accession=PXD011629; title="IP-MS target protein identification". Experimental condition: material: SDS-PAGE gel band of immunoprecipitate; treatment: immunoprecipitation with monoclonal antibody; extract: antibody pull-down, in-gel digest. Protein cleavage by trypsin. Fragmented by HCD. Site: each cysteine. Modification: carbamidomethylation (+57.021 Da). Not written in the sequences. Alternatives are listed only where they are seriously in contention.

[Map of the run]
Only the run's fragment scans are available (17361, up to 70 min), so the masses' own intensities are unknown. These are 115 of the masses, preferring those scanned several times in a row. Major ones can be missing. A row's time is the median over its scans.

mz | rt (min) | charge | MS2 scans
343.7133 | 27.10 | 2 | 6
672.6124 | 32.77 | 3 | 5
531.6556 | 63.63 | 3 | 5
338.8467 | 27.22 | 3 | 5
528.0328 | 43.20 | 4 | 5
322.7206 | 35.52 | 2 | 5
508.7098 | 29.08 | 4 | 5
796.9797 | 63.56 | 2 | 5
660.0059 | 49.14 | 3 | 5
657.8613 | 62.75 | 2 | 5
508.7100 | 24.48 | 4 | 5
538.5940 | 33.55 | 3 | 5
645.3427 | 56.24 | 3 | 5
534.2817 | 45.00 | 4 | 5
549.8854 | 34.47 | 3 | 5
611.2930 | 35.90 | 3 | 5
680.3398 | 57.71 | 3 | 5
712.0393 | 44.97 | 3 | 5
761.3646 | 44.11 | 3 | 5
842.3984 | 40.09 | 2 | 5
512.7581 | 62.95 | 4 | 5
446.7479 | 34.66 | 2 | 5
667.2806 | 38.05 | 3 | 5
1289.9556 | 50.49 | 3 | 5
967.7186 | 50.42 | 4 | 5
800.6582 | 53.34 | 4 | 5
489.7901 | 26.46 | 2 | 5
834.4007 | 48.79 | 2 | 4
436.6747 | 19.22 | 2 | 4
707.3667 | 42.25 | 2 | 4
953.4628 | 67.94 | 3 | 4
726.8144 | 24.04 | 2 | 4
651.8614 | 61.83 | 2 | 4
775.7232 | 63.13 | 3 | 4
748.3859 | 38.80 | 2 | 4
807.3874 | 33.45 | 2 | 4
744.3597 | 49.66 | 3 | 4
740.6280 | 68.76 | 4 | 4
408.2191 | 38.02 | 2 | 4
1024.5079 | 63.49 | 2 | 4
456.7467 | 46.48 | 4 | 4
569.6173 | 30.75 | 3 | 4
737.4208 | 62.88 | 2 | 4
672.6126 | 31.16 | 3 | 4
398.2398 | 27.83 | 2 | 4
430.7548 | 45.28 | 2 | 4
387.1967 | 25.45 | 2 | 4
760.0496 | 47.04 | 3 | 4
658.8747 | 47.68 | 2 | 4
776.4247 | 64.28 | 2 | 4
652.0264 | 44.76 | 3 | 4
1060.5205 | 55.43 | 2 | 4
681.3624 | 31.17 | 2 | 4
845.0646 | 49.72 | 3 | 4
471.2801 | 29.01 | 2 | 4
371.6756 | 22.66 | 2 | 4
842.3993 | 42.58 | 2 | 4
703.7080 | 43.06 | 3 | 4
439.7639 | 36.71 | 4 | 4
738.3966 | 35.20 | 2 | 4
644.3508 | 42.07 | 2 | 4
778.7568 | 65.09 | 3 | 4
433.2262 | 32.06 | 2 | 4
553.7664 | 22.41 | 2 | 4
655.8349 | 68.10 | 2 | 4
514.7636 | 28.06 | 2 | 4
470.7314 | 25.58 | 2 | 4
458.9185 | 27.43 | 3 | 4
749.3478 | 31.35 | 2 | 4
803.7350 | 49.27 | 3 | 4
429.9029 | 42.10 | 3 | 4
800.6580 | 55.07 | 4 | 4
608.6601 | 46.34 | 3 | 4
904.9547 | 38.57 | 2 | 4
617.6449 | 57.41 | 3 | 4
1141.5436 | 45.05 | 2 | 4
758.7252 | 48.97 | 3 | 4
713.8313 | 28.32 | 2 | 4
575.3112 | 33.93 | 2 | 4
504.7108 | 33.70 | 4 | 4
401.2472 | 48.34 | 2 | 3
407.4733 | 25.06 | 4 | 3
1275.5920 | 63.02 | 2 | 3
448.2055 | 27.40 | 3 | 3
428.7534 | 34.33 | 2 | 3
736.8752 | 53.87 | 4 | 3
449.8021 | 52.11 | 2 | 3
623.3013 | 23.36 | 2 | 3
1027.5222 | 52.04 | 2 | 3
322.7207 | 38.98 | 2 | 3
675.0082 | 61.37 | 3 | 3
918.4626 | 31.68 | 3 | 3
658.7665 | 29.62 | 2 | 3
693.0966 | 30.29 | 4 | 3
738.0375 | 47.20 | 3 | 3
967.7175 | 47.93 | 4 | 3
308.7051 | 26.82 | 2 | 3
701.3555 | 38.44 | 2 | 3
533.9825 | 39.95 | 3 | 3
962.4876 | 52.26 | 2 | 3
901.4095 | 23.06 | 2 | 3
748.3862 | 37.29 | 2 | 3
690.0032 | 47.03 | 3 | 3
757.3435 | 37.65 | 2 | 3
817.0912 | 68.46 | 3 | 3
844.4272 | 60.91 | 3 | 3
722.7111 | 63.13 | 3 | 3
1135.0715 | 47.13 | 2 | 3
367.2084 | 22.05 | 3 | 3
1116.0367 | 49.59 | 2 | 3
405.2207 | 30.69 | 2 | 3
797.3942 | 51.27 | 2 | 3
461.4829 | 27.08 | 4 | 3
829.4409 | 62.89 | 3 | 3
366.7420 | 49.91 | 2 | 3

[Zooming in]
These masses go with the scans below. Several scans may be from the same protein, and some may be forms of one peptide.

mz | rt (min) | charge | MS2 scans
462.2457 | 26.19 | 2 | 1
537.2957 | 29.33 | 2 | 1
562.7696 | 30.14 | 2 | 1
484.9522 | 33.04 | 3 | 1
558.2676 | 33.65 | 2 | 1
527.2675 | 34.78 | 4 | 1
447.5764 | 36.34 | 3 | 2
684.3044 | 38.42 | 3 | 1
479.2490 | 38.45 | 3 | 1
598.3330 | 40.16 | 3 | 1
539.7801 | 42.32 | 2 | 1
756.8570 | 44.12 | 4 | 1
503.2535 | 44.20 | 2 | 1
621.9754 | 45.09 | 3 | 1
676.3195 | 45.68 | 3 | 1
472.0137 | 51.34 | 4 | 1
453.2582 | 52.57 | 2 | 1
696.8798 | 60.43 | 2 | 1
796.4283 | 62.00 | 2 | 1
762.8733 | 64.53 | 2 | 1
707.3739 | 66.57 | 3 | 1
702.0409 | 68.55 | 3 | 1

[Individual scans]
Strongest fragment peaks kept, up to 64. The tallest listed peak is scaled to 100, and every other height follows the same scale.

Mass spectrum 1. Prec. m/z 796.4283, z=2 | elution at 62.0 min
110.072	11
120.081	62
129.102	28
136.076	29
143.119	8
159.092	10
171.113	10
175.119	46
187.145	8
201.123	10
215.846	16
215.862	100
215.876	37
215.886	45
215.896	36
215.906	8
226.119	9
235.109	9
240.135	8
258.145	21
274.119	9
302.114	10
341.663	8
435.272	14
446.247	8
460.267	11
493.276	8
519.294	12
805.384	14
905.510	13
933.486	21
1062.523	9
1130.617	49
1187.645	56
Possible peptides:
  IGSFGPQEDLLFLR (confidence 0.99)
From: Acetyl-CoA carboxylase 1 (ACACA, Q13085, Homo sapiens)
Explained peaks: [(120.081, "imm F"), (143.119, "a2"), (171.113, "b2"), (175.119, "y1"), (240.135, "b3-H2O"), (258.145, "b3"), (435.272, "y3"), (905.510, "y7"), (1130.617, "y9"), (1187.645, "y10")]

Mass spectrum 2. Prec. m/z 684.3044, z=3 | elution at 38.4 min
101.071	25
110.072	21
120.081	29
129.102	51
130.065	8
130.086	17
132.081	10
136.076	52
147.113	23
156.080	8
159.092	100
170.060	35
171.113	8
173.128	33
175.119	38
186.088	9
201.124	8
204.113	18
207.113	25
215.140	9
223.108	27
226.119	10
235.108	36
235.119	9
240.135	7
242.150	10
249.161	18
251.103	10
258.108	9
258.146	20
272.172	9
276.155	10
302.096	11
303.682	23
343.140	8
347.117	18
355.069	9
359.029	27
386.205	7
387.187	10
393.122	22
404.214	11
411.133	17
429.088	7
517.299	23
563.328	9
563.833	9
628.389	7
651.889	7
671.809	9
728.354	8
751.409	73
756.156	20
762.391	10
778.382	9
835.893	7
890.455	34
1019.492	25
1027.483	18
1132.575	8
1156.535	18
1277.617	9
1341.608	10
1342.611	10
Possible peptides:
  WCSYLGQEM[+15.9949]EPHLQEK (confidence 0.99)
From: Ubiquitin carboxyl-terminal hydrolase 25 (USP25, Q9UHP3, Homo sapiens)
Explained peaks: [(101.071, "imm Q"), (110.072, "imm H"), (129.102, "y1-H2O"), (130.086, "y1-NH3"), (136.076, "imm Y"), (147.113, "y1"), (159.092, "imm W"), (258.146, "y2-H2O"), (276.155, "y2"), (347.117, "b2"), (386.205, "y3-H2O"), (387.187, "y3-NH3"), (393.122, "internal-CSY-H2O"), (404.214, "y3"), (411.133, "internal-CSY"), (517.299, "y4"), (751.409, "y6"), (1027.483, "y8"), (1156.535, "y9"), (1277.617, "y11-CH4SO"), (1341.608, "y11"), (1342.611, "y11 M+1")]

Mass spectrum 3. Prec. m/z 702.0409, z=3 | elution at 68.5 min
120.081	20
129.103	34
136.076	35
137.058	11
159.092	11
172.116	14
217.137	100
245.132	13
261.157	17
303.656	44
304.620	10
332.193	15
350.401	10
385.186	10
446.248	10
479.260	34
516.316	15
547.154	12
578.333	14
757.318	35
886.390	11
Possible peptides:
  MLQEDELRDAVLLVFANK (confidence 0.90)
From: ADP-ribosylation factor 5 (ARF5, P84085, Homo sapiens)
Explained peaks: [(120.081, "imm F"), (129.103, "y1-H2O"), (217.137, "a2"), (245.132, "b2"), (261.157, "y2"), (332.193, "y3"), (479.260, "y4"), (578.333, "y5")]

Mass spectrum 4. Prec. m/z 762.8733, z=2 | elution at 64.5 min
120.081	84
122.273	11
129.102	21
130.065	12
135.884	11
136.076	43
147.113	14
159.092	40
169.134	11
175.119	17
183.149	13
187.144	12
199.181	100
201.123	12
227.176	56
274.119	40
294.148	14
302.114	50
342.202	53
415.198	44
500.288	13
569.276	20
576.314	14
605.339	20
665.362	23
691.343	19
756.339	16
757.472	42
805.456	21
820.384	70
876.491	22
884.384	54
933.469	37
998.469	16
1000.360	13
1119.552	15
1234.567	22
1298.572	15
Possible peptides:
  LLDWLEDAFQM[+15.9949]K (confidence 0.99)
From: Ubiquitin carboxyl-terminal hydrolase 25 (USP25, Q9UHP3, Homo sapiens)
Explained peaks: [(120.081, "imm F"), (129.102, "y1-H2O"), (147.113, "y1"), (159.092, "imm W"), (199.181, "a2"), (227.176, "b2"), (274.119, "internal-DW-CO"), (294.148, "y2"), (302.114, "internal-DW"), (342.202, "b3"), (415.198, "internal-LDW"), (569.276, "y4"), (576.314, "y5-CH4SO"), (691.343, "y6-CH4SO"), (820.384, "y7-CH4SO"), (884.384, "y7"), (933.469, "y8-CH4SO"), (1119.552, "y9-CH4SO"), (1234.567, "y10-CH4SO"), (1298.572, "y10")]

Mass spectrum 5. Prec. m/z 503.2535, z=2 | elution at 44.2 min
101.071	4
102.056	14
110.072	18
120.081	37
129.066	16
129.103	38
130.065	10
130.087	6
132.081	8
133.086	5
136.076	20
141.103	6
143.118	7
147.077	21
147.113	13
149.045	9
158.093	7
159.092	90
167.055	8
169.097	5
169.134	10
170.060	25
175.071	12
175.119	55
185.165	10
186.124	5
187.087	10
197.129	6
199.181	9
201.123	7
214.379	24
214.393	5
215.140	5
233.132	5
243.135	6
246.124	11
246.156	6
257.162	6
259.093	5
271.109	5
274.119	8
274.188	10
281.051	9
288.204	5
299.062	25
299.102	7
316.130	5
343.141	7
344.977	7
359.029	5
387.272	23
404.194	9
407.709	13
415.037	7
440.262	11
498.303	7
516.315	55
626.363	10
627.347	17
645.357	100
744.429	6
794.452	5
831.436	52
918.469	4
Possible peptides:
  SSWEELVR (confidence 0.99)
From: Ubiquitin carboxyl-terminal hydrolase 25 (USP25, Q9UHP3, Homo sapiens)
Explained peaks: [(102.056, "imm E"), (147.077, "a2"), (158.093, "y1-NH3"), (159.092, "imm W"), (175.071, "b2"), (175.119, "y1"), (215.140, "internal-EL-CO"), (243.135, "internal-EL"), (246.124, "internal-SW-CO"), (257.162, "y2-NH3"), (259.093, "internal-EE"), (274.119, "internal-SW"), (274.188, "y2"), (316.130, "internal-WE"), (343.141, "b3-H2O"), (387.272, "y3"), (407.709, "y6-NH3(2+)"), (498.303, "y4-H2O"), (516.315, "y4"), (627.347, "y5-H2O"), (645.357, "y5"), (831.436, "y6"), (918.469, "y7")]

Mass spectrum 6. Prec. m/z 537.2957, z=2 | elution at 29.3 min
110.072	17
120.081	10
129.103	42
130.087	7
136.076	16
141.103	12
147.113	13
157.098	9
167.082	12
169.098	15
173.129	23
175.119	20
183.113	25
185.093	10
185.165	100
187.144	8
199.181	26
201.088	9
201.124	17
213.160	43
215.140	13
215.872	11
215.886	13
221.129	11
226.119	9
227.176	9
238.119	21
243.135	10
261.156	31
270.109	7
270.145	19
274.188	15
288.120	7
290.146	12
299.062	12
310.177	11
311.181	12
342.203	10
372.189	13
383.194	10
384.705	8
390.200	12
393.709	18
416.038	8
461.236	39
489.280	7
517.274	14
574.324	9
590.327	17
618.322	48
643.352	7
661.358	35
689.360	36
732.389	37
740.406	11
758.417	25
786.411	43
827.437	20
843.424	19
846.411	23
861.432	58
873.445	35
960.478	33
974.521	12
Possible peptides:
  VLEASIAENK (confidence 0.99)
From: Ubiquitin carboxyl-terminal hydrolase 25 (USP25, Q9UHP3, Homo sapiens)
Explained peaks: [(129.103, "y1-H2O"), (130.087, "y1-NH3"), (147.113, "y1"), (185.165, "a2"), (213.160, "b2"), (261.156, "y2"), (270.109, "internal-EAS-H2O"), (288.120, "internal-EAS"), (342.203, "b3"), (372.189, "y3-H2O"), (390.200, "y3"), (461.236, "y4"), (574.324, "y5"), (661.358, "y6"), (732.389, "y7"), (843.424, "y8-H2O"), (861.432, "y8"), (974.521, "y9")]

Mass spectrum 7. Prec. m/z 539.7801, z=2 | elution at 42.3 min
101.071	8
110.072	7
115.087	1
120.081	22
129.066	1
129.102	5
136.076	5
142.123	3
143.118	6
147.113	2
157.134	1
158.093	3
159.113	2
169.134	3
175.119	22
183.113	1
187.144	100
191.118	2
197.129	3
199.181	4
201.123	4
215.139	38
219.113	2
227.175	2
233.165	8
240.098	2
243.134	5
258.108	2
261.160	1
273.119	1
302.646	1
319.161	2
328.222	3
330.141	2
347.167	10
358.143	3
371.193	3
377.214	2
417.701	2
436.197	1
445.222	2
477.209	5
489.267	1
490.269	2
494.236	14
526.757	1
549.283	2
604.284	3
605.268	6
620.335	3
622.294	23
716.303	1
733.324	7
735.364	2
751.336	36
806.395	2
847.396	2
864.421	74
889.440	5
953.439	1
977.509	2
Possible peptides:
  TLLEQFGDR (confidence 0.99)
From: Ubiquitin carboxyl-terminal hydrolase 25 (USP25, Q9UHP3, Homo sapiens)
Explained peaks: [(101.071, "imm Q"), (120.081, "imm F"), (158.093, "y1-NH3"), (175.119, "y1"), (187.144, "a2"), (197.129, "b2-H2O"), (199.181, "internal-LL-CO"), (215.139, "b2"), (227.175, "internal-LL"), (240.098, "internal-EQ-H2O"), (243.134, "internal-LE"), (258.108, "internal-EQ"), (273.119, "y2-NH3"), (302.646, "y5-H2O(2+)"), (328.222, "b3"), (330.141, "y3-NH3"), (347.167, "y3"), (371.193, "internal-LEQ"), (477.209, "y4-NH3"), (494.236, "y4"), (604.284, "y5-H2O"), (605.268, "y5-NH3"), (622.294, "y5"), (733.324, "y6-H2O"), (751.336, "y6"), (847.396, "y7-NH3"), (864.421, "y7"), (977.509, "y8")]

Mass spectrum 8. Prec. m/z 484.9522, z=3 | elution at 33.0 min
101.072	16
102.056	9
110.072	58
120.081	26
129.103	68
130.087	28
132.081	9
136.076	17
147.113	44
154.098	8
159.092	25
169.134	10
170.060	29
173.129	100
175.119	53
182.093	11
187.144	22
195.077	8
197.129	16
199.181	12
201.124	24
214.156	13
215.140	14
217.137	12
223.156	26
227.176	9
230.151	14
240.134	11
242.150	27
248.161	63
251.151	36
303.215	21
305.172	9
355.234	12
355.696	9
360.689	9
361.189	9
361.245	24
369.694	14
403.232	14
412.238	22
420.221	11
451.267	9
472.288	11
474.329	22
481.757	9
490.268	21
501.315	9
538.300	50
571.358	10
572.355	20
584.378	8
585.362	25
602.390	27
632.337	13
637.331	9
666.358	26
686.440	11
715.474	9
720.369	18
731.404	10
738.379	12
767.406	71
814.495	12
Possible peptides:
  HLKEETIQIITK (confidence 0.99)
From: Ubiquitin carboxyl-terminal hydrolase 25 (USP25, Q9UHP3, Homo sapiens)
Explained peaks: [(101.072, "imm Q"), (102.056, "imm E"), (110.072, "imm H"), (129.103, "y1-H2O"), (130.087, "y1-NH3"), (147.113, "y1"), (223.156, "a2"), (230.151, "y2-H2O"), (248.161, "y2"), (251.151, "b2"), (355.234, "internal-IQI"), (360.689, "b6-H2O(2+)"), (361.245, "y3"), (369.694, "b6(2+)"), (474.329, "y4"), (481.757, "b8-NH3(2+)"), (490.268, "b8(2+)"), (538.300, "b9-NH3(2+)"), (584.378, "y5-H2O"), (585.362, "y5-NH3"), (602.390, "y5"), (637.331, "b5"), (715.474, "y6"), (720.369, "b6-H2O"), (738.379, "b6")]

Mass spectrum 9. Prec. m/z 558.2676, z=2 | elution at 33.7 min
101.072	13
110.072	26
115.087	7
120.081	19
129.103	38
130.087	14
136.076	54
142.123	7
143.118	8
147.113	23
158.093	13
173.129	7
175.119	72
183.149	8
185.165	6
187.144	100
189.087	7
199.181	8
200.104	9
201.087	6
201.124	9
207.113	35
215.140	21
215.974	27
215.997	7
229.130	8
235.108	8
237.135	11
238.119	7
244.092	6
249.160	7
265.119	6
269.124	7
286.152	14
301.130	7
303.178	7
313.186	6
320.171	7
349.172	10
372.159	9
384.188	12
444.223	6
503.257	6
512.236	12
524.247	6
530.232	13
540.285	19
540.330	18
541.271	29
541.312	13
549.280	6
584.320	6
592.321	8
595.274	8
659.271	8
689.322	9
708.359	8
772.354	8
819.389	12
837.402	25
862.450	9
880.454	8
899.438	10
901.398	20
Possible peptides:
  TIELM[+15.9949]YSDK (confidence 0.99)
From: Ubiquitin carboxyl-terminal hydrolase 25 (USP25, Q9UHP3, Homo sapiens)
Explained peaks: [(129.103, "y1-H2O"), (130.087, "y1-NH3"), (136.076, "imm Y"), (147.113, "y1"), (187.144, "a2"), (215.140, "b2"), (349.172, "y3"), (503.257, "internal-IELM[+15.9949]"), (512.236, "y4"), (595.274, "y5-CH4SO"), (659.271, "y5"), (708.359, "y6-CH4SO"), (772.354, "y6"), (837.402, "y7-CH4SO"), (901.398, "y7")]

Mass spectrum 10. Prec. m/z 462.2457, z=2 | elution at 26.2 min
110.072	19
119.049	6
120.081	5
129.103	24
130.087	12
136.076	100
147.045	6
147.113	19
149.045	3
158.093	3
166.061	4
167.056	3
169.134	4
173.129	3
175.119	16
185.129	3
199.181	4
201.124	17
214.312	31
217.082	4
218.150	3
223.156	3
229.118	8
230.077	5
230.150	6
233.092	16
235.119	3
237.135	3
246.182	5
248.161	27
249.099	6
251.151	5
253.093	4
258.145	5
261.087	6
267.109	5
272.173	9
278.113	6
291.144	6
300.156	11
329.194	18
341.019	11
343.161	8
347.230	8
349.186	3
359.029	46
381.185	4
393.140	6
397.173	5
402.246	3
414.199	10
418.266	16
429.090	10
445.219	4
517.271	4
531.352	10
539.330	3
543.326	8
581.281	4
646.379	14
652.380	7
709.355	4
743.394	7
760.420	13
Possible peptides:
  YNDIAVTK (confidence 0.99)
From: Ubiquitin carboxyl-terminal hydrolase 25 (USP25, Q9UHP3, Homo sapiens)
Explained peaks: [(129.103, "y1-H2O"), (130.087, "y1-NH3"), (136.076, "imm Y"), (147.113, "y1"), (185.129, "internal-IA"), (201.124, "y4-NH3(2+)"), (229.118, "internal-DI"), (230.077, "internal-ND"), (230.150, "y2-H2O"), (248.161, "y2"), (261.087, "b2-NH3"), (278.113, "b2"), (300.156, "internal-DIA"), (343.161, "internal-NDI"), (347.230, "y3"), (393.140, "b3"), (414.199, "internal-NDIA"), (418.266, "y4"), (531.352, "y5"), (646.379, "y6"), (743.394, "y7-NH3"), (760.420, "y7")]

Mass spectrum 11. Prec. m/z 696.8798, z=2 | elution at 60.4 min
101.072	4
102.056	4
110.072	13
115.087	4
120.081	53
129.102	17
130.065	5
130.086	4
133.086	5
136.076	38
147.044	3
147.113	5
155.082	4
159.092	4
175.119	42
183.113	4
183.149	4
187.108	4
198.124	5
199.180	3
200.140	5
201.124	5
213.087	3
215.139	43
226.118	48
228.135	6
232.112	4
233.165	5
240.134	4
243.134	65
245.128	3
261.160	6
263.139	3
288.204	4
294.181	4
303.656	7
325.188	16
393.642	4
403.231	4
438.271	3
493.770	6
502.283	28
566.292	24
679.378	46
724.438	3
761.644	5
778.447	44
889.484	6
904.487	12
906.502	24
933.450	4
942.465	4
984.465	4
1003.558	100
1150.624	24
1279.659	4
Possible peptides:
  LEFPQVLYLDR (confidence 0.99)
From: Ubiquitin carboxyl-terminal hydrolase 25 (USP25, Q9UHP3, Homo sapiens)
Explained peaks: [(101.072, "imm Q"), (102.056, "imm E"), (120.081, "imm F"), (136.076, "imm Y"), (175.119, "y1"), (198.124, "internal-PQ-CO"), (200.140, "internal-QV-CO"), (215.139, "a2"), (226.118, "internal-PQ"), (228.135, "internal-QV"), (243.134, "b2"), (245.128, "internal-FP"), (325.188, "internal-PQV"), (403.231, "y3"), (438.271, "internal-PQVL"), (493.770, "y8-NH3(2+)"), (502.283, "y8(2+)"), (566.292, "y4"), (679.378, "y5"), (778.447, "y6"), (889.484, "y7-NH3"), (906.502, "y7"), (1003.558, "y8"), (1150.624, "y9"), (1279.659, "y10")]

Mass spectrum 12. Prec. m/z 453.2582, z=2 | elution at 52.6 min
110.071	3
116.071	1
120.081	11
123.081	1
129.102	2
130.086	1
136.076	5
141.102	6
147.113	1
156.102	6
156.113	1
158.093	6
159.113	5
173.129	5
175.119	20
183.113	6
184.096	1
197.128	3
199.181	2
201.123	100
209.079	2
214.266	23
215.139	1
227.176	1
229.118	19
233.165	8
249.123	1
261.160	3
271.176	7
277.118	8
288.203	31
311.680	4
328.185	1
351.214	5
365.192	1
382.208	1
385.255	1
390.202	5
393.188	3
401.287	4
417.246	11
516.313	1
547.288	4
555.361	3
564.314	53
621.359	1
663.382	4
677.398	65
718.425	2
Possible peptides:
  DIIFELR (confidence 0.99)
From: Engulfment and cell motility protein 2 (ELMO2, Q96JJ3, Homo sapiens) (or a close relative)
Explained peaks: [(120.081, "imm F"), (158.093, "y1-NH3"), (175.119, "y1"), (199.181, "internal-II-CO"), (201.123, "a2"), (227.176, "internal-II"), (229.118, "b2"), (233.165, "internal-IF-CO"), (249.123, "internal-FE-CO"), (261.160, "internal-IF"), (271.176, "y2-NH3"), (277.118, "internal-FE"), (288.203, "y2"), (390.202, "internal-IFE"), (417.246, "y3"), (547.288, "y4-NH3"), (564.314, "y4"), (677.398, "y5")]

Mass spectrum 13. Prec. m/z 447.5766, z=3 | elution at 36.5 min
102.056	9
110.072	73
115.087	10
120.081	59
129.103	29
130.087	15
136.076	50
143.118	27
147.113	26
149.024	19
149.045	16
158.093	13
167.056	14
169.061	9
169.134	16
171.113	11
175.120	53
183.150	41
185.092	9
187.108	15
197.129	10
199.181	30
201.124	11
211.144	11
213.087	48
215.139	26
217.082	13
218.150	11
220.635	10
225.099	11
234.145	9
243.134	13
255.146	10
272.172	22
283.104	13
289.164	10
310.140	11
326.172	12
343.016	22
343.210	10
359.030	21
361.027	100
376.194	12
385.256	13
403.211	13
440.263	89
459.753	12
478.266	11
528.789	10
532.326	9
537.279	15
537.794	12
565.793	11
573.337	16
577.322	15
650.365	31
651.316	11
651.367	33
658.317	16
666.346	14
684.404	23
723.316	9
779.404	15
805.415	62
Possible peptides:
  IPPDLPMHPAPR (confidence 0.99)
From: Ubiquitin carboxyl-terminal hydrolase 25 (USP25, Q9UHP3, Homo sapiens)
Explained peaks: [(110.072, "imm H"), (158.093, "y1-NH3"), (175.120, "y1"), (183.150, "a2"), (211.144, "b2"), (220.635, "y4(2+)"), (255.146, "y2-NH3"), (272.172, "y2"), (289.164, "y5(2+)"), (310.140, "internal-PPD"), (326.172, "internal-PDL"), (343.210, "y3"), (403.211, "y7(2+)"), (440.263, "y4"), (459.753, "y8(2+)"), (565.793, "y10(2+)"), (577.322, "y5"), (651.316, "internal-PPDLPM"), (805.415, "y7")]

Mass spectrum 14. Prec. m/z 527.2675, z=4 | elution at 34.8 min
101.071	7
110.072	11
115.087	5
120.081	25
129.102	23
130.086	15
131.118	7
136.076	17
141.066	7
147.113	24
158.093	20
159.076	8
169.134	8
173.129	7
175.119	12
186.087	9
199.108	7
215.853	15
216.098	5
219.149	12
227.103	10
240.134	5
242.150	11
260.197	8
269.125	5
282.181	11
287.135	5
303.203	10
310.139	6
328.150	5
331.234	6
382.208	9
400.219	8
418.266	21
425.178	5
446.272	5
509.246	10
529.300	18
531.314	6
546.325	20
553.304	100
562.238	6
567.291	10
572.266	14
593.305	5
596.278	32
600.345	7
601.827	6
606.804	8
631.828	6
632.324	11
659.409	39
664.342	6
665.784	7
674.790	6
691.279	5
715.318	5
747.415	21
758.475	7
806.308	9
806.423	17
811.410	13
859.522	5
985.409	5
Possible peptides:
  ASHEHEDKSPETVLQSAIK (confidence 0.99)
From: Ubiquitin carboxyl-terminal hydrolase 25 (USP25, Q9UHP3, Homo sapiens)
Explained peaks: [(101.071, "imm Q"), (110.072, "imm H"), (129.102, "y1-H2O"), (130.086, "y1-NH3"), (141.066, "b2-H2O"), (147.113, "y1"), (159.076, "b2"), (260.197, "y2"), (269.125, "internal-QSA-H2O"), (287.135, "internal-QSA"), (310.139, "internal-PET-H2O"), (328.150, "internal-PET"), (331.234, "y3"), (400.219, "internal-LQSA"), (418.266, "y4"), (425.178, "b4"), (529.300, "y5-NH3"), (546.325, "y5"), (562.238, "b5"), (659.409, "y6"), (665.784, "b12-H2O(2+)"), (674.790, "b12(2+)"), (691.279, "b6"), (715.318, "b13-H2O(2+)"), (758.475, "y7"), (806.308, "b7"), (859.522, "y8")]

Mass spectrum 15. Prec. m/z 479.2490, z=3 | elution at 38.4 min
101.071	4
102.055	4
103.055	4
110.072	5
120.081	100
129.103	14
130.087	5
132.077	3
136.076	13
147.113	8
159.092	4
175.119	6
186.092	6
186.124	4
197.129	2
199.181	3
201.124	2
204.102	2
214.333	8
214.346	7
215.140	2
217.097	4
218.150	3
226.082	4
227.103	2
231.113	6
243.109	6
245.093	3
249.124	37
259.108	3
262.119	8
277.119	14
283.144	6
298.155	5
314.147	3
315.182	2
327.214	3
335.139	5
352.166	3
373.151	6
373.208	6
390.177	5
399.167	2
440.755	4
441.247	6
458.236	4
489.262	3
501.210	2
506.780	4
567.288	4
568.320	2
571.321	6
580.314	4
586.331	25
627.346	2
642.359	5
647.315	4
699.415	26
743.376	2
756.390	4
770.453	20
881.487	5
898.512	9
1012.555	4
Possible peptides:
  FEFNQALGRPEK (confidence 0.99)
From: Ubiquitin carboxyl-terminal hydrolase 25 (USP25, Q9UHP3, Homo sapiens)
Explained peaks: [(101.071, "imm Q"), (102.055, "imm E"), (120.081, "imm F"), (129.103, "y1-H2O"), (130.087, "y1-NH3"), (147.113, "y1"), (227.103, "internal-PE"), (243.109, "internal-NQ"), (249.124, "a2"), (259.108, "b2-H2O"), (262.119, "internal-FN"), (277.119, "b2"), (314.147, "internal-NQA"), (327.214, "internal-LGR"), (373.208, "y3"), (390.177, "internal-FNQ"), (440.755, "y8-H2O(2+)"), (441.247, "y8-NH3(2+)"), (506.780, "y9(2+)"), (568.320, "y5-H2O"), (580.314, "y10(2+)"), (586.331, "y5"), (699.415, "y6"), (770.453, "y7"), (881.487, "y8-NH3"), (898.512, "y8"), (1012.555, "y9")]

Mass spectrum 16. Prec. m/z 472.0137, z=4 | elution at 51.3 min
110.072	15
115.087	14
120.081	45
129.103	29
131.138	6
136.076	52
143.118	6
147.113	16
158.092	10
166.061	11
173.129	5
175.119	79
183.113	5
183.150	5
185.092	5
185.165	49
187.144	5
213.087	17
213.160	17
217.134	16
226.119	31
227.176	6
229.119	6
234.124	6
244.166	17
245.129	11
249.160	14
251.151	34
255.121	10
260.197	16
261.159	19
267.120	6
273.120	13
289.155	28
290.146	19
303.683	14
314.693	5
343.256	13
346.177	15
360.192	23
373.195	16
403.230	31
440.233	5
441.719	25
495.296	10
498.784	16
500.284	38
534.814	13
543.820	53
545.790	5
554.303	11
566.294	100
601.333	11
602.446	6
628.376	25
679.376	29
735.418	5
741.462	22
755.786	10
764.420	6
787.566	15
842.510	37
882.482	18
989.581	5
Against scan 11, this peptide measures about 492.28 Da heavier. Shared peaks include scan 11's y1, y3, y4 and y5. Shifted by that mass: that scan's b2 to 735.418 (b6 here).
Possible peptides:
  IHNKLEFPQVLYLDR (confidence 0.99)
From: Ubiquitin carboxyl-terminal hydrolase 25 (USP25, Q9UHP3, Homo sapiens)
Explained peaks: [(110.072, "imm H"), (120.081, "imm F"), (136.076, "imm Y"), (158.092, "y1-NH3"), (175.119, "y1"), (251.151, "b2"), (273.120, "y2-NH3"), (290.146, "y2"), (403.230, "y3"), (545.790, "b9-NH3(2+)"), (554.303, "b9(2+)"), (566.294, "y4"), (601.333, "internal-PQVLY"), (679.376, "y5"), (735.418, "b6"), (882.482, "b7")]

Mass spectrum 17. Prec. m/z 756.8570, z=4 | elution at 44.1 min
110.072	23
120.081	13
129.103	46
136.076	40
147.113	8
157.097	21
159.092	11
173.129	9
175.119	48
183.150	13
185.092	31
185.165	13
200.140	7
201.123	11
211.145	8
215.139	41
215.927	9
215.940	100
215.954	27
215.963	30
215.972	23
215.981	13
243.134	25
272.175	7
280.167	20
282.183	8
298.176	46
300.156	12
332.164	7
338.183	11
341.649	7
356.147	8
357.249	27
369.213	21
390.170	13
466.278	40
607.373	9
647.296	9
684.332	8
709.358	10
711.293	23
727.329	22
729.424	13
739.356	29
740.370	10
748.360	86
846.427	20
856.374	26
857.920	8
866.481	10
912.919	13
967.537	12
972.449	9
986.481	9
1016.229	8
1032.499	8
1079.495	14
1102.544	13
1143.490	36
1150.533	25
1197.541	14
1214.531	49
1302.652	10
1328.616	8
Possible peptides:
  LEM[+15.9949]IKPEEVNLEEYEEWHQDYRK isolated at M+1 (confidence 0.85)
  LEM[+15.9949]IKPEEVN[+0.9840]LEEYEEWHQDYRK (confidence 0.15)
Either deamidation, or the instrument picked a heavier isotope.
From: Ubiquitin carboxyl-terminal hydrolase 25 (USP25, Q9UHP3, Homo sapiens)
Explained peaks (first sequence): [(110.072, "imm H"), (129.103, "y1-H2O"), (136.076, "imm Y"), (147.113, "y1"), (159.092, "imm W"), (215.139, "a2"), (243.134, "b2"), (356.147, "internal-PEE"), (390.170, "b3"), (466.278, "y3"), (709.358, "y5"), (727.329, "y10(2+)"), (846.427, "y6"), (856.374, "y12(2+)"), (912.919, "y13(2+)"), (986.481, "b8"), (1032.499, "y7")]

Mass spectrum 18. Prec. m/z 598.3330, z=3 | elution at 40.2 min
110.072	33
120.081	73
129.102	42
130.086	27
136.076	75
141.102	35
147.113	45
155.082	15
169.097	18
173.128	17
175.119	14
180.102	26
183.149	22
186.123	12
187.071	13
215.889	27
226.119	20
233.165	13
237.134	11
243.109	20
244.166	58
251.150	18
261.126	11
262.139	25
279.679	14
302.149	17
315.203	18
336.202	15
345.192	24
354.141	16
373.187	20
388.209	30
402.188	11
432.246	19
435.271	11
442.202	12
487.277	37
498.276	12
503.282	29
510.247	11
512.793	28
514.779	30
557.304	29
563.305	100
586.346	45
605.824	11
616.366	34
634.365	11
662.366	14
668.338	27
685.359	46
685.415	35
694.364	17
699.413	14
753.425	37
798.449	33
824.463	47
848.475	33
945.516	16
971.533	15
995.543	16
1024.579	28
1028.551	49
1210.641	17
Possible peptides:
  LHHVVVYFIQNQAPK (confidence 0.99)
From: Ubiquitin carboxyl-terminal hydrolase 25 (USP25, Q9UHP3, Homo sapiens)
Explained peaks: [(110.072, "imm H"), (120.081, "imm F"), (129.102, "y1-H2O"), (130.086, "y1-NH3"), (136.076, "imm Y"), (141.102, "internal-AP-CO"), (147.113, "y1"), (169.097, "internal-AP"), (237.134, "internal-HV"), (243.109, "internal-QN"), (244.166, "y2"), (251.150, "b2"), (315.203, "y3"), (336.202, "internal-HVV"), (388.209, "b3"), (435.271, "internal-HVVV"), (442.202, "internal-QNQA"), (487.277, "b4"), (498.276, "b8(2+)"), (557.304, "y5"), (586.346, "b5"), (668.338, "y6-NH3"), (685.359, "y6"), (685.415, "b6"), (798.449, "y7"), (848.475, "b7"), (945.516, "y8"), (995.543, "b8")]

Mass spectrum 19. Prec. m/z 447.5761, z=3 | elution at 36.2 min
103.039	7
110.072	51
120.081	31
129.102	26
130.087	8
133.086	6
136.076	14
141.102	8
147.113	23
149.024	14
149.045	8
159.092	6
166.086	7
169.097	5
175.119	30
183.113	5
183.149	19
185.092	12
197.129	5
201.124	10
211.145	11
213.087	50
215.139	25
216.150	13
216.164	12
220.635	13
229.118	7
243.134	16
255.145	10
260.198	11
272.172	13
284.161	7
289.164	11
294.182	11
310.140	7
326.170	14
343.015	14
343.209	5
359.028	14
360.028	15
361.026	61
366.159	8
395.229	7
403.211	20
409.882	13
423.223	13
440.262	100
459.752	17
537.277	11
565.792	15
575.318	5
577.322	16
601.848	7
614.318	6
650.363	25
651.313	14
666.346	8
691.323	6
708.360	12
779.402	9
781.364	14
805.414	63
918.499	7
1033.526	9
Same precursor as scan 13 and at about the same time. Shared peaks include that scan's y4, y4(2+), y5, y5(2+), y7, y7(2+), y8(2+) and y10(2+).
Possible peptides:
  IPPDLPMHPAPR (confidence 0.99)
From: Ubiquitin carboxyl-terminal hydrolase 25 (USP25, Q9UHP3, Homo sapiens)
Explained peaks: [(110.072, "imm H"), (141.102, "internal-PA-CO"), (169.097, "internal-PA"), (175.119, "y1"), (183.149, "a2"), (185.092, "internal-PD-CO"), (201.124, "internal-DL-CO"), (211.145, "b2"), (213.087, "internal-PD"), (220.635, "y4(2+)"), (229.118, "internal-DL"), (255.145, "y2-NH3"), (272.172, "y2"), (289.164, "y5(2+)"), (310.140, "internal-PPD"), (326.170, "internal-PDL"), (343.209, "y3"), (366.159, "internal-PMH"), (395.229, "a4"), (403.211, "y7(2+)"), (409.882, "y11(3+)"), (423.223, "b4"), (440.262, "y4"), (459.752, "y8(2+)"), (565.792, "y10(2+)"), (577.322, "y5"), (614.318, "y11(2+)"), (651.313, "internal-PPDLPM"), (691.323, "internal-PDLPMH"), (708.360, "y6"), (805.414, "y7"), (918.499, "y8"), (1033.526, "y9")]

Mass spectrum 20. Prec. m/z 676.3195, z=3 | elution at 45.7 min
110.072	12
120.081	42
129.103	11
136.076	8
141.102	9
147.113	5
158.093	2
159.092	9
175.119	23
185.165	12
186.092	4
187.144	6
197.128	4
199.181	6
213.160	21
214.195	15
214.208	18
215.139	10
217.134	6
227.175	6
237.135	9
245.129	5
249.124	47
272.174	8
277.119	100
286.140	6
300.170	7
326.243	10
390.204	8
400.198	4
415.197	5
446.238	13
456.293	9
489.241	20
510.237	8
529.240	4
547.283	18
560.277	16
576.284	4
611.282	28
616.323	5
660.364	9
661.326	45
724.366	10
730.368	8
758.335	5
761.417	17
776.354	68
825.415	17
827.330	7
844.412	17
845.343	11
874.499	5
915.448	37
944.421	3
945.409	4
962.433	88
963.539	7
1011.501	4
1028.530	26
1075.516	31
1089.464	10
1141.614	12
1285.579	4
Possible peptides: not identified
Seems to contain ions of: VHYENNSPFLTITSM[+15.9949]TR/3 at m/z 675.99, with y1 175.119, b2 237.135, b3 400.198, y4 510.237, b4 529.240, y5 611.282, y6 724.366, y7 825.415

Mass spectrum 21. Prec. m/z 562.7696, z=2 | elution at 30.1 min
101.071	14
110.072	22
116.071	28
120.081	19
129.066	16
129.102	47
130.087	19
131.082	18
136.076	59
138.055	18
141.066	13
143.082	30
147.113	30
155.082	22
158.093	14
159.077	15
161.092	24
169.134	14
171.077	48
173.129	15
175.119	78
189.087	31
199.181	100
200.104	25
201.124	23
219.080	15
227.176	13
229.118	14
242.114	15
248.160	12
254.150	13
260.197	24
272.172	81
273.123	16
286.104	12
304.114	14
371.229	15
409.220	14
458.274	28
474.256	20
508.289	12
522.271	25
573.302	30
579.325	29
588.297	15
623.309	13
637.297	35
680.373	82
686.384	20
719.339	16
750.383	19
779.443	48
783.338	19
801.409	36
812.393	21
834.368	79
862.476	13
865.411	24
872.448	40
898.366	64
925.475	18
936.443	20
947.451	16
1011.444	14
Possible peptides:
  LLDCSM[+15.9949]EIK (confidence 0.99)
From: Ubiquitin carboxyl-terminal hydrolase 25 (USP25, Q9UHP3, Homo sapiens)
Explained peaks: [(129.102, "y1-H2O"), (130.087, "y1-NH3"), (147.113, "y1"), (199.181, "a2"), (227.176, "b2"), (260.197, "y2"), (371.229, "y3-H2O"), (623.309, "y5"), (719.339, "y6-CH4SO"), (783.338, "y6"), (834.368, "y7-CH4SO"), (898.366, "y7"), (947.451, "y8-CH4SO"), (1011.444, "y8")]
Likely co-fragmented peptide: ASGNYATVISHNPETK/3 at m/z 563.61, with b2 159.077, y2 248.160, y4 474.256, y5 588.297, y7 812.393, y8 925.475

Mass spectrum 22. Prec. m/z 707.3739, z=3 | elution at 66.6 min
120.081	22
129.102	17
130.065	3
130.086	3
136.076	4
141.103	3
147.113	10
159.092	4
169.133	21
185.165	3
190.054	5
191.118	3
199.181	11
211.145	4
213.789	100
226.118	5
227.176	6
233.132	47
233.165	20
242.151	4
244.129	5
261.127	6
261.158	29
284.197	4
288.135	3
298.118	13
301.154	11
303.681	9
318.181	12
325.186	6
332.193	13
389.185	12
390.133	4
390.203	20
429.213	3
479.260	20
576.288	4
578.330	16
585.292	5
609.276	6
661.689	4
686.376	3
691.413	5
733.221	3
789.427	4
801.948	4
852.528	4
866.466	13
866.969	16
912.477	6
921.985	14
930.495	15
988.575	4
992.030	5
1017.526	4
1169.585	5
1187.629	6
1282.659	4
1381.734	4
Compared with scan 3, this peptide measures about 16.00 Da heavier. Recurring here: that scan's y2, y3, y4 and y5. Moved by the same mass: that scan's b2 to 261.127.
Possible peptides:
  M[+15.9949]LQEDELRDAVLLVFANK (confidence 0.99)
From: ADP-ribosylation factor 5 (ARF5, P84085, Homo sapiens)
Explained peaks: [(120.081, "imm F"), (129.102, "y1-H2O"), (130.086, "y1-NH3"), (147.113, "y1"), (233.132, "a2"), (244.129, "y2-NH3"), (261.127, "b2"), (261.158, "y2"), (284.197, "internal-AVL"), (318.181, "internal-VFA"), (325.186, "b3-CH4SO"), (332.193, "y3"), (389.185, "b3"), (479.260, "y4"), (578.330, "y5"), (609.276, "b10(2+)"), (691.413, "y6"), (801.948, "y14(2+)"), (866.466, "y15(2+)"), (866.969, "y15(2+) M+1")]

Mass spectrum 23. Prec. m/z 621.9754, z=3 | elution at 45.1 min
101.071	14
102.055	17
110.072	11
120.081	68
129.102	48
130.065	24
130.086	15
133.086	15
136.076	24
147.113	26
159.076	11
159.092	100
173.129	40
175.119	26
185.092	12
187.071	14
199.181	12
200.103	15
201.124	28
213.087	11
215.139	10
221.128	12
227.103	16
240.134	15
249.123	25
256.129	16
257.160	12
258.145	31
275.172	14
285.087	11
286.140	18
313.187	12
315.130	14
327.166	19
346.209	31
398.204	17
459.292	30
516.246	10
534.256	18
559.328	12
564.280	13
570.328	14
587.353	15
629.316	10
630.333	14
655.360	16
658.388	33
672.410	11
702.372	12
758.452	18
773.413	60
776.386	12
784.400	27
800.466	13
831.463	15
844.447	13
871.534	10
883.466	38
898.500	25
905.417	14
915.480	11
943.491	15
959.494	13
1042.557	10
Possible peptides:
  FEKELEEWDAQLAQK (confidence 0.99)
From: Ubiquitin carboxyl-terminal hydrolase 25 (USP25, Q9UHP3, Homo sapiens)
Explained peaks: [(101.071, "imm Q"), (102.055, "imm E"), (120.081, "imm F"), (129.102, "y1-H2O"), (130.086, "y1-NH3"), (147.113, "y1"), (159.076, "internal-DA-CO"), (159.092, "imm W"), (187.071, "internal-DA"), (200.103, "internal-AQ"), (249.123, "a2"), (257.160, "y2-H2O"), (258.145, "y2-NH3"), (275.172, "y2"), (313.187, "internal-AQL"), (315.130, "internal-DAQ"), (346.209, "y3"), (459.292, "y4"), (516.246, "b4-H2O"), (534.256, "b4"), (570.328, "y5-NH3"), (587.353, "y5"), (658.388, "y6"), (773.413, "y7"), (776.386, "b6"), (905.417, "b7"), (959.494, "y8")]

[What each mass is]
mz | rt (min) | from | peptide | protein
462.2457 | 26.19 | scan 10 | YNDIAVTK | USP25
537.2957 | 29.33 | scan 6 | VLEASIAENK | USP25
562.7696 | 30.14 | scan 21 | LLDCSM[+15.9949]EIK | USP25
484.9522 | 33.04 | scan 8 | HLKEETIQIITK | USP25
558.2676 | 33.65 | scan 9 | TIELM[+15.9949]YSDK | USP25
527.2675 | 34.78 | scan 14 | ASHEHEDKSPETVLQSAIK | USP25
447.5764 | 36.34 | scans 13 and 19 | IPPDLPMHPAPR | USP25
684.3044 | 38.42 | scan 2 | WCSYLGQEM[+15.9949]EPHLQEK | USP25
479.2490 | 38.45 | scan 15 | FEFNQALGRPEK | USP25
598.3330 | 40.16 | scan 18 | LHHVVVYFIQNQAPK | USP25
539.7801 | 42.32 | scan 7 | TLLEQFGDR | USP25
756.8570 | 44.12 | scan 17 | LEM[+15.9949]IKPEEVNLEEYEEWHQDYRK isolated at M+1 | USP25
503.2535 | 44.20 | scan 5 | SSWEELVR | USP25
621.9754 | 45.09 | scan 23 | FEKELEEWDAQLAQK | USP25
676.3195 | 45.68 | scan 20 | not assigned | -
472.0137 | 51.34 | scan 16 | IHNKLEFPQVLYLDR | USP25
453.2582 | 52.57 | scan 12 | DIIFELR | ELMO2 (or a close relative)
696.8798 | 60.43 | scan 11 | LEFPQVLYLDR | USP25
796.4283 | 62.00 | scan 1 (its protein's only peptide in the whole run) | IGSFGPQEDLLFLR | ACACA (rests on one peptide)
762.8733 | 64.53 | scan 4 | LLDWLEDAFQM[+15.9949]K | USP25
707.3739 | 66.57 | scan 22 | M[+15.9949]LQEDELRDAVLLVFANK | ARF5
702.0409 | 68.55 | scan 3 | MLQEDELRDAVLLVFANK | ARF5

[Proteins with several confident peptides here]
- Scans 2, 4, 5, 6, 7, 8, 9, 10, 11, 13, 14, 15, 16, 17, 18, 19, 21 and 23: 17 peptides of Ubiquitin carboxyl-terminal hydrolase 25 (USP25, Q9UHP3, Homo sapiens). These scans cover residues 132-141, 270-281, 377-403, 527-538, 576-584, 623-638, 696-710, 752-782, 804-818, 824-832, 851-873, 989-1004 and 1012-1020 of its 1055 residues.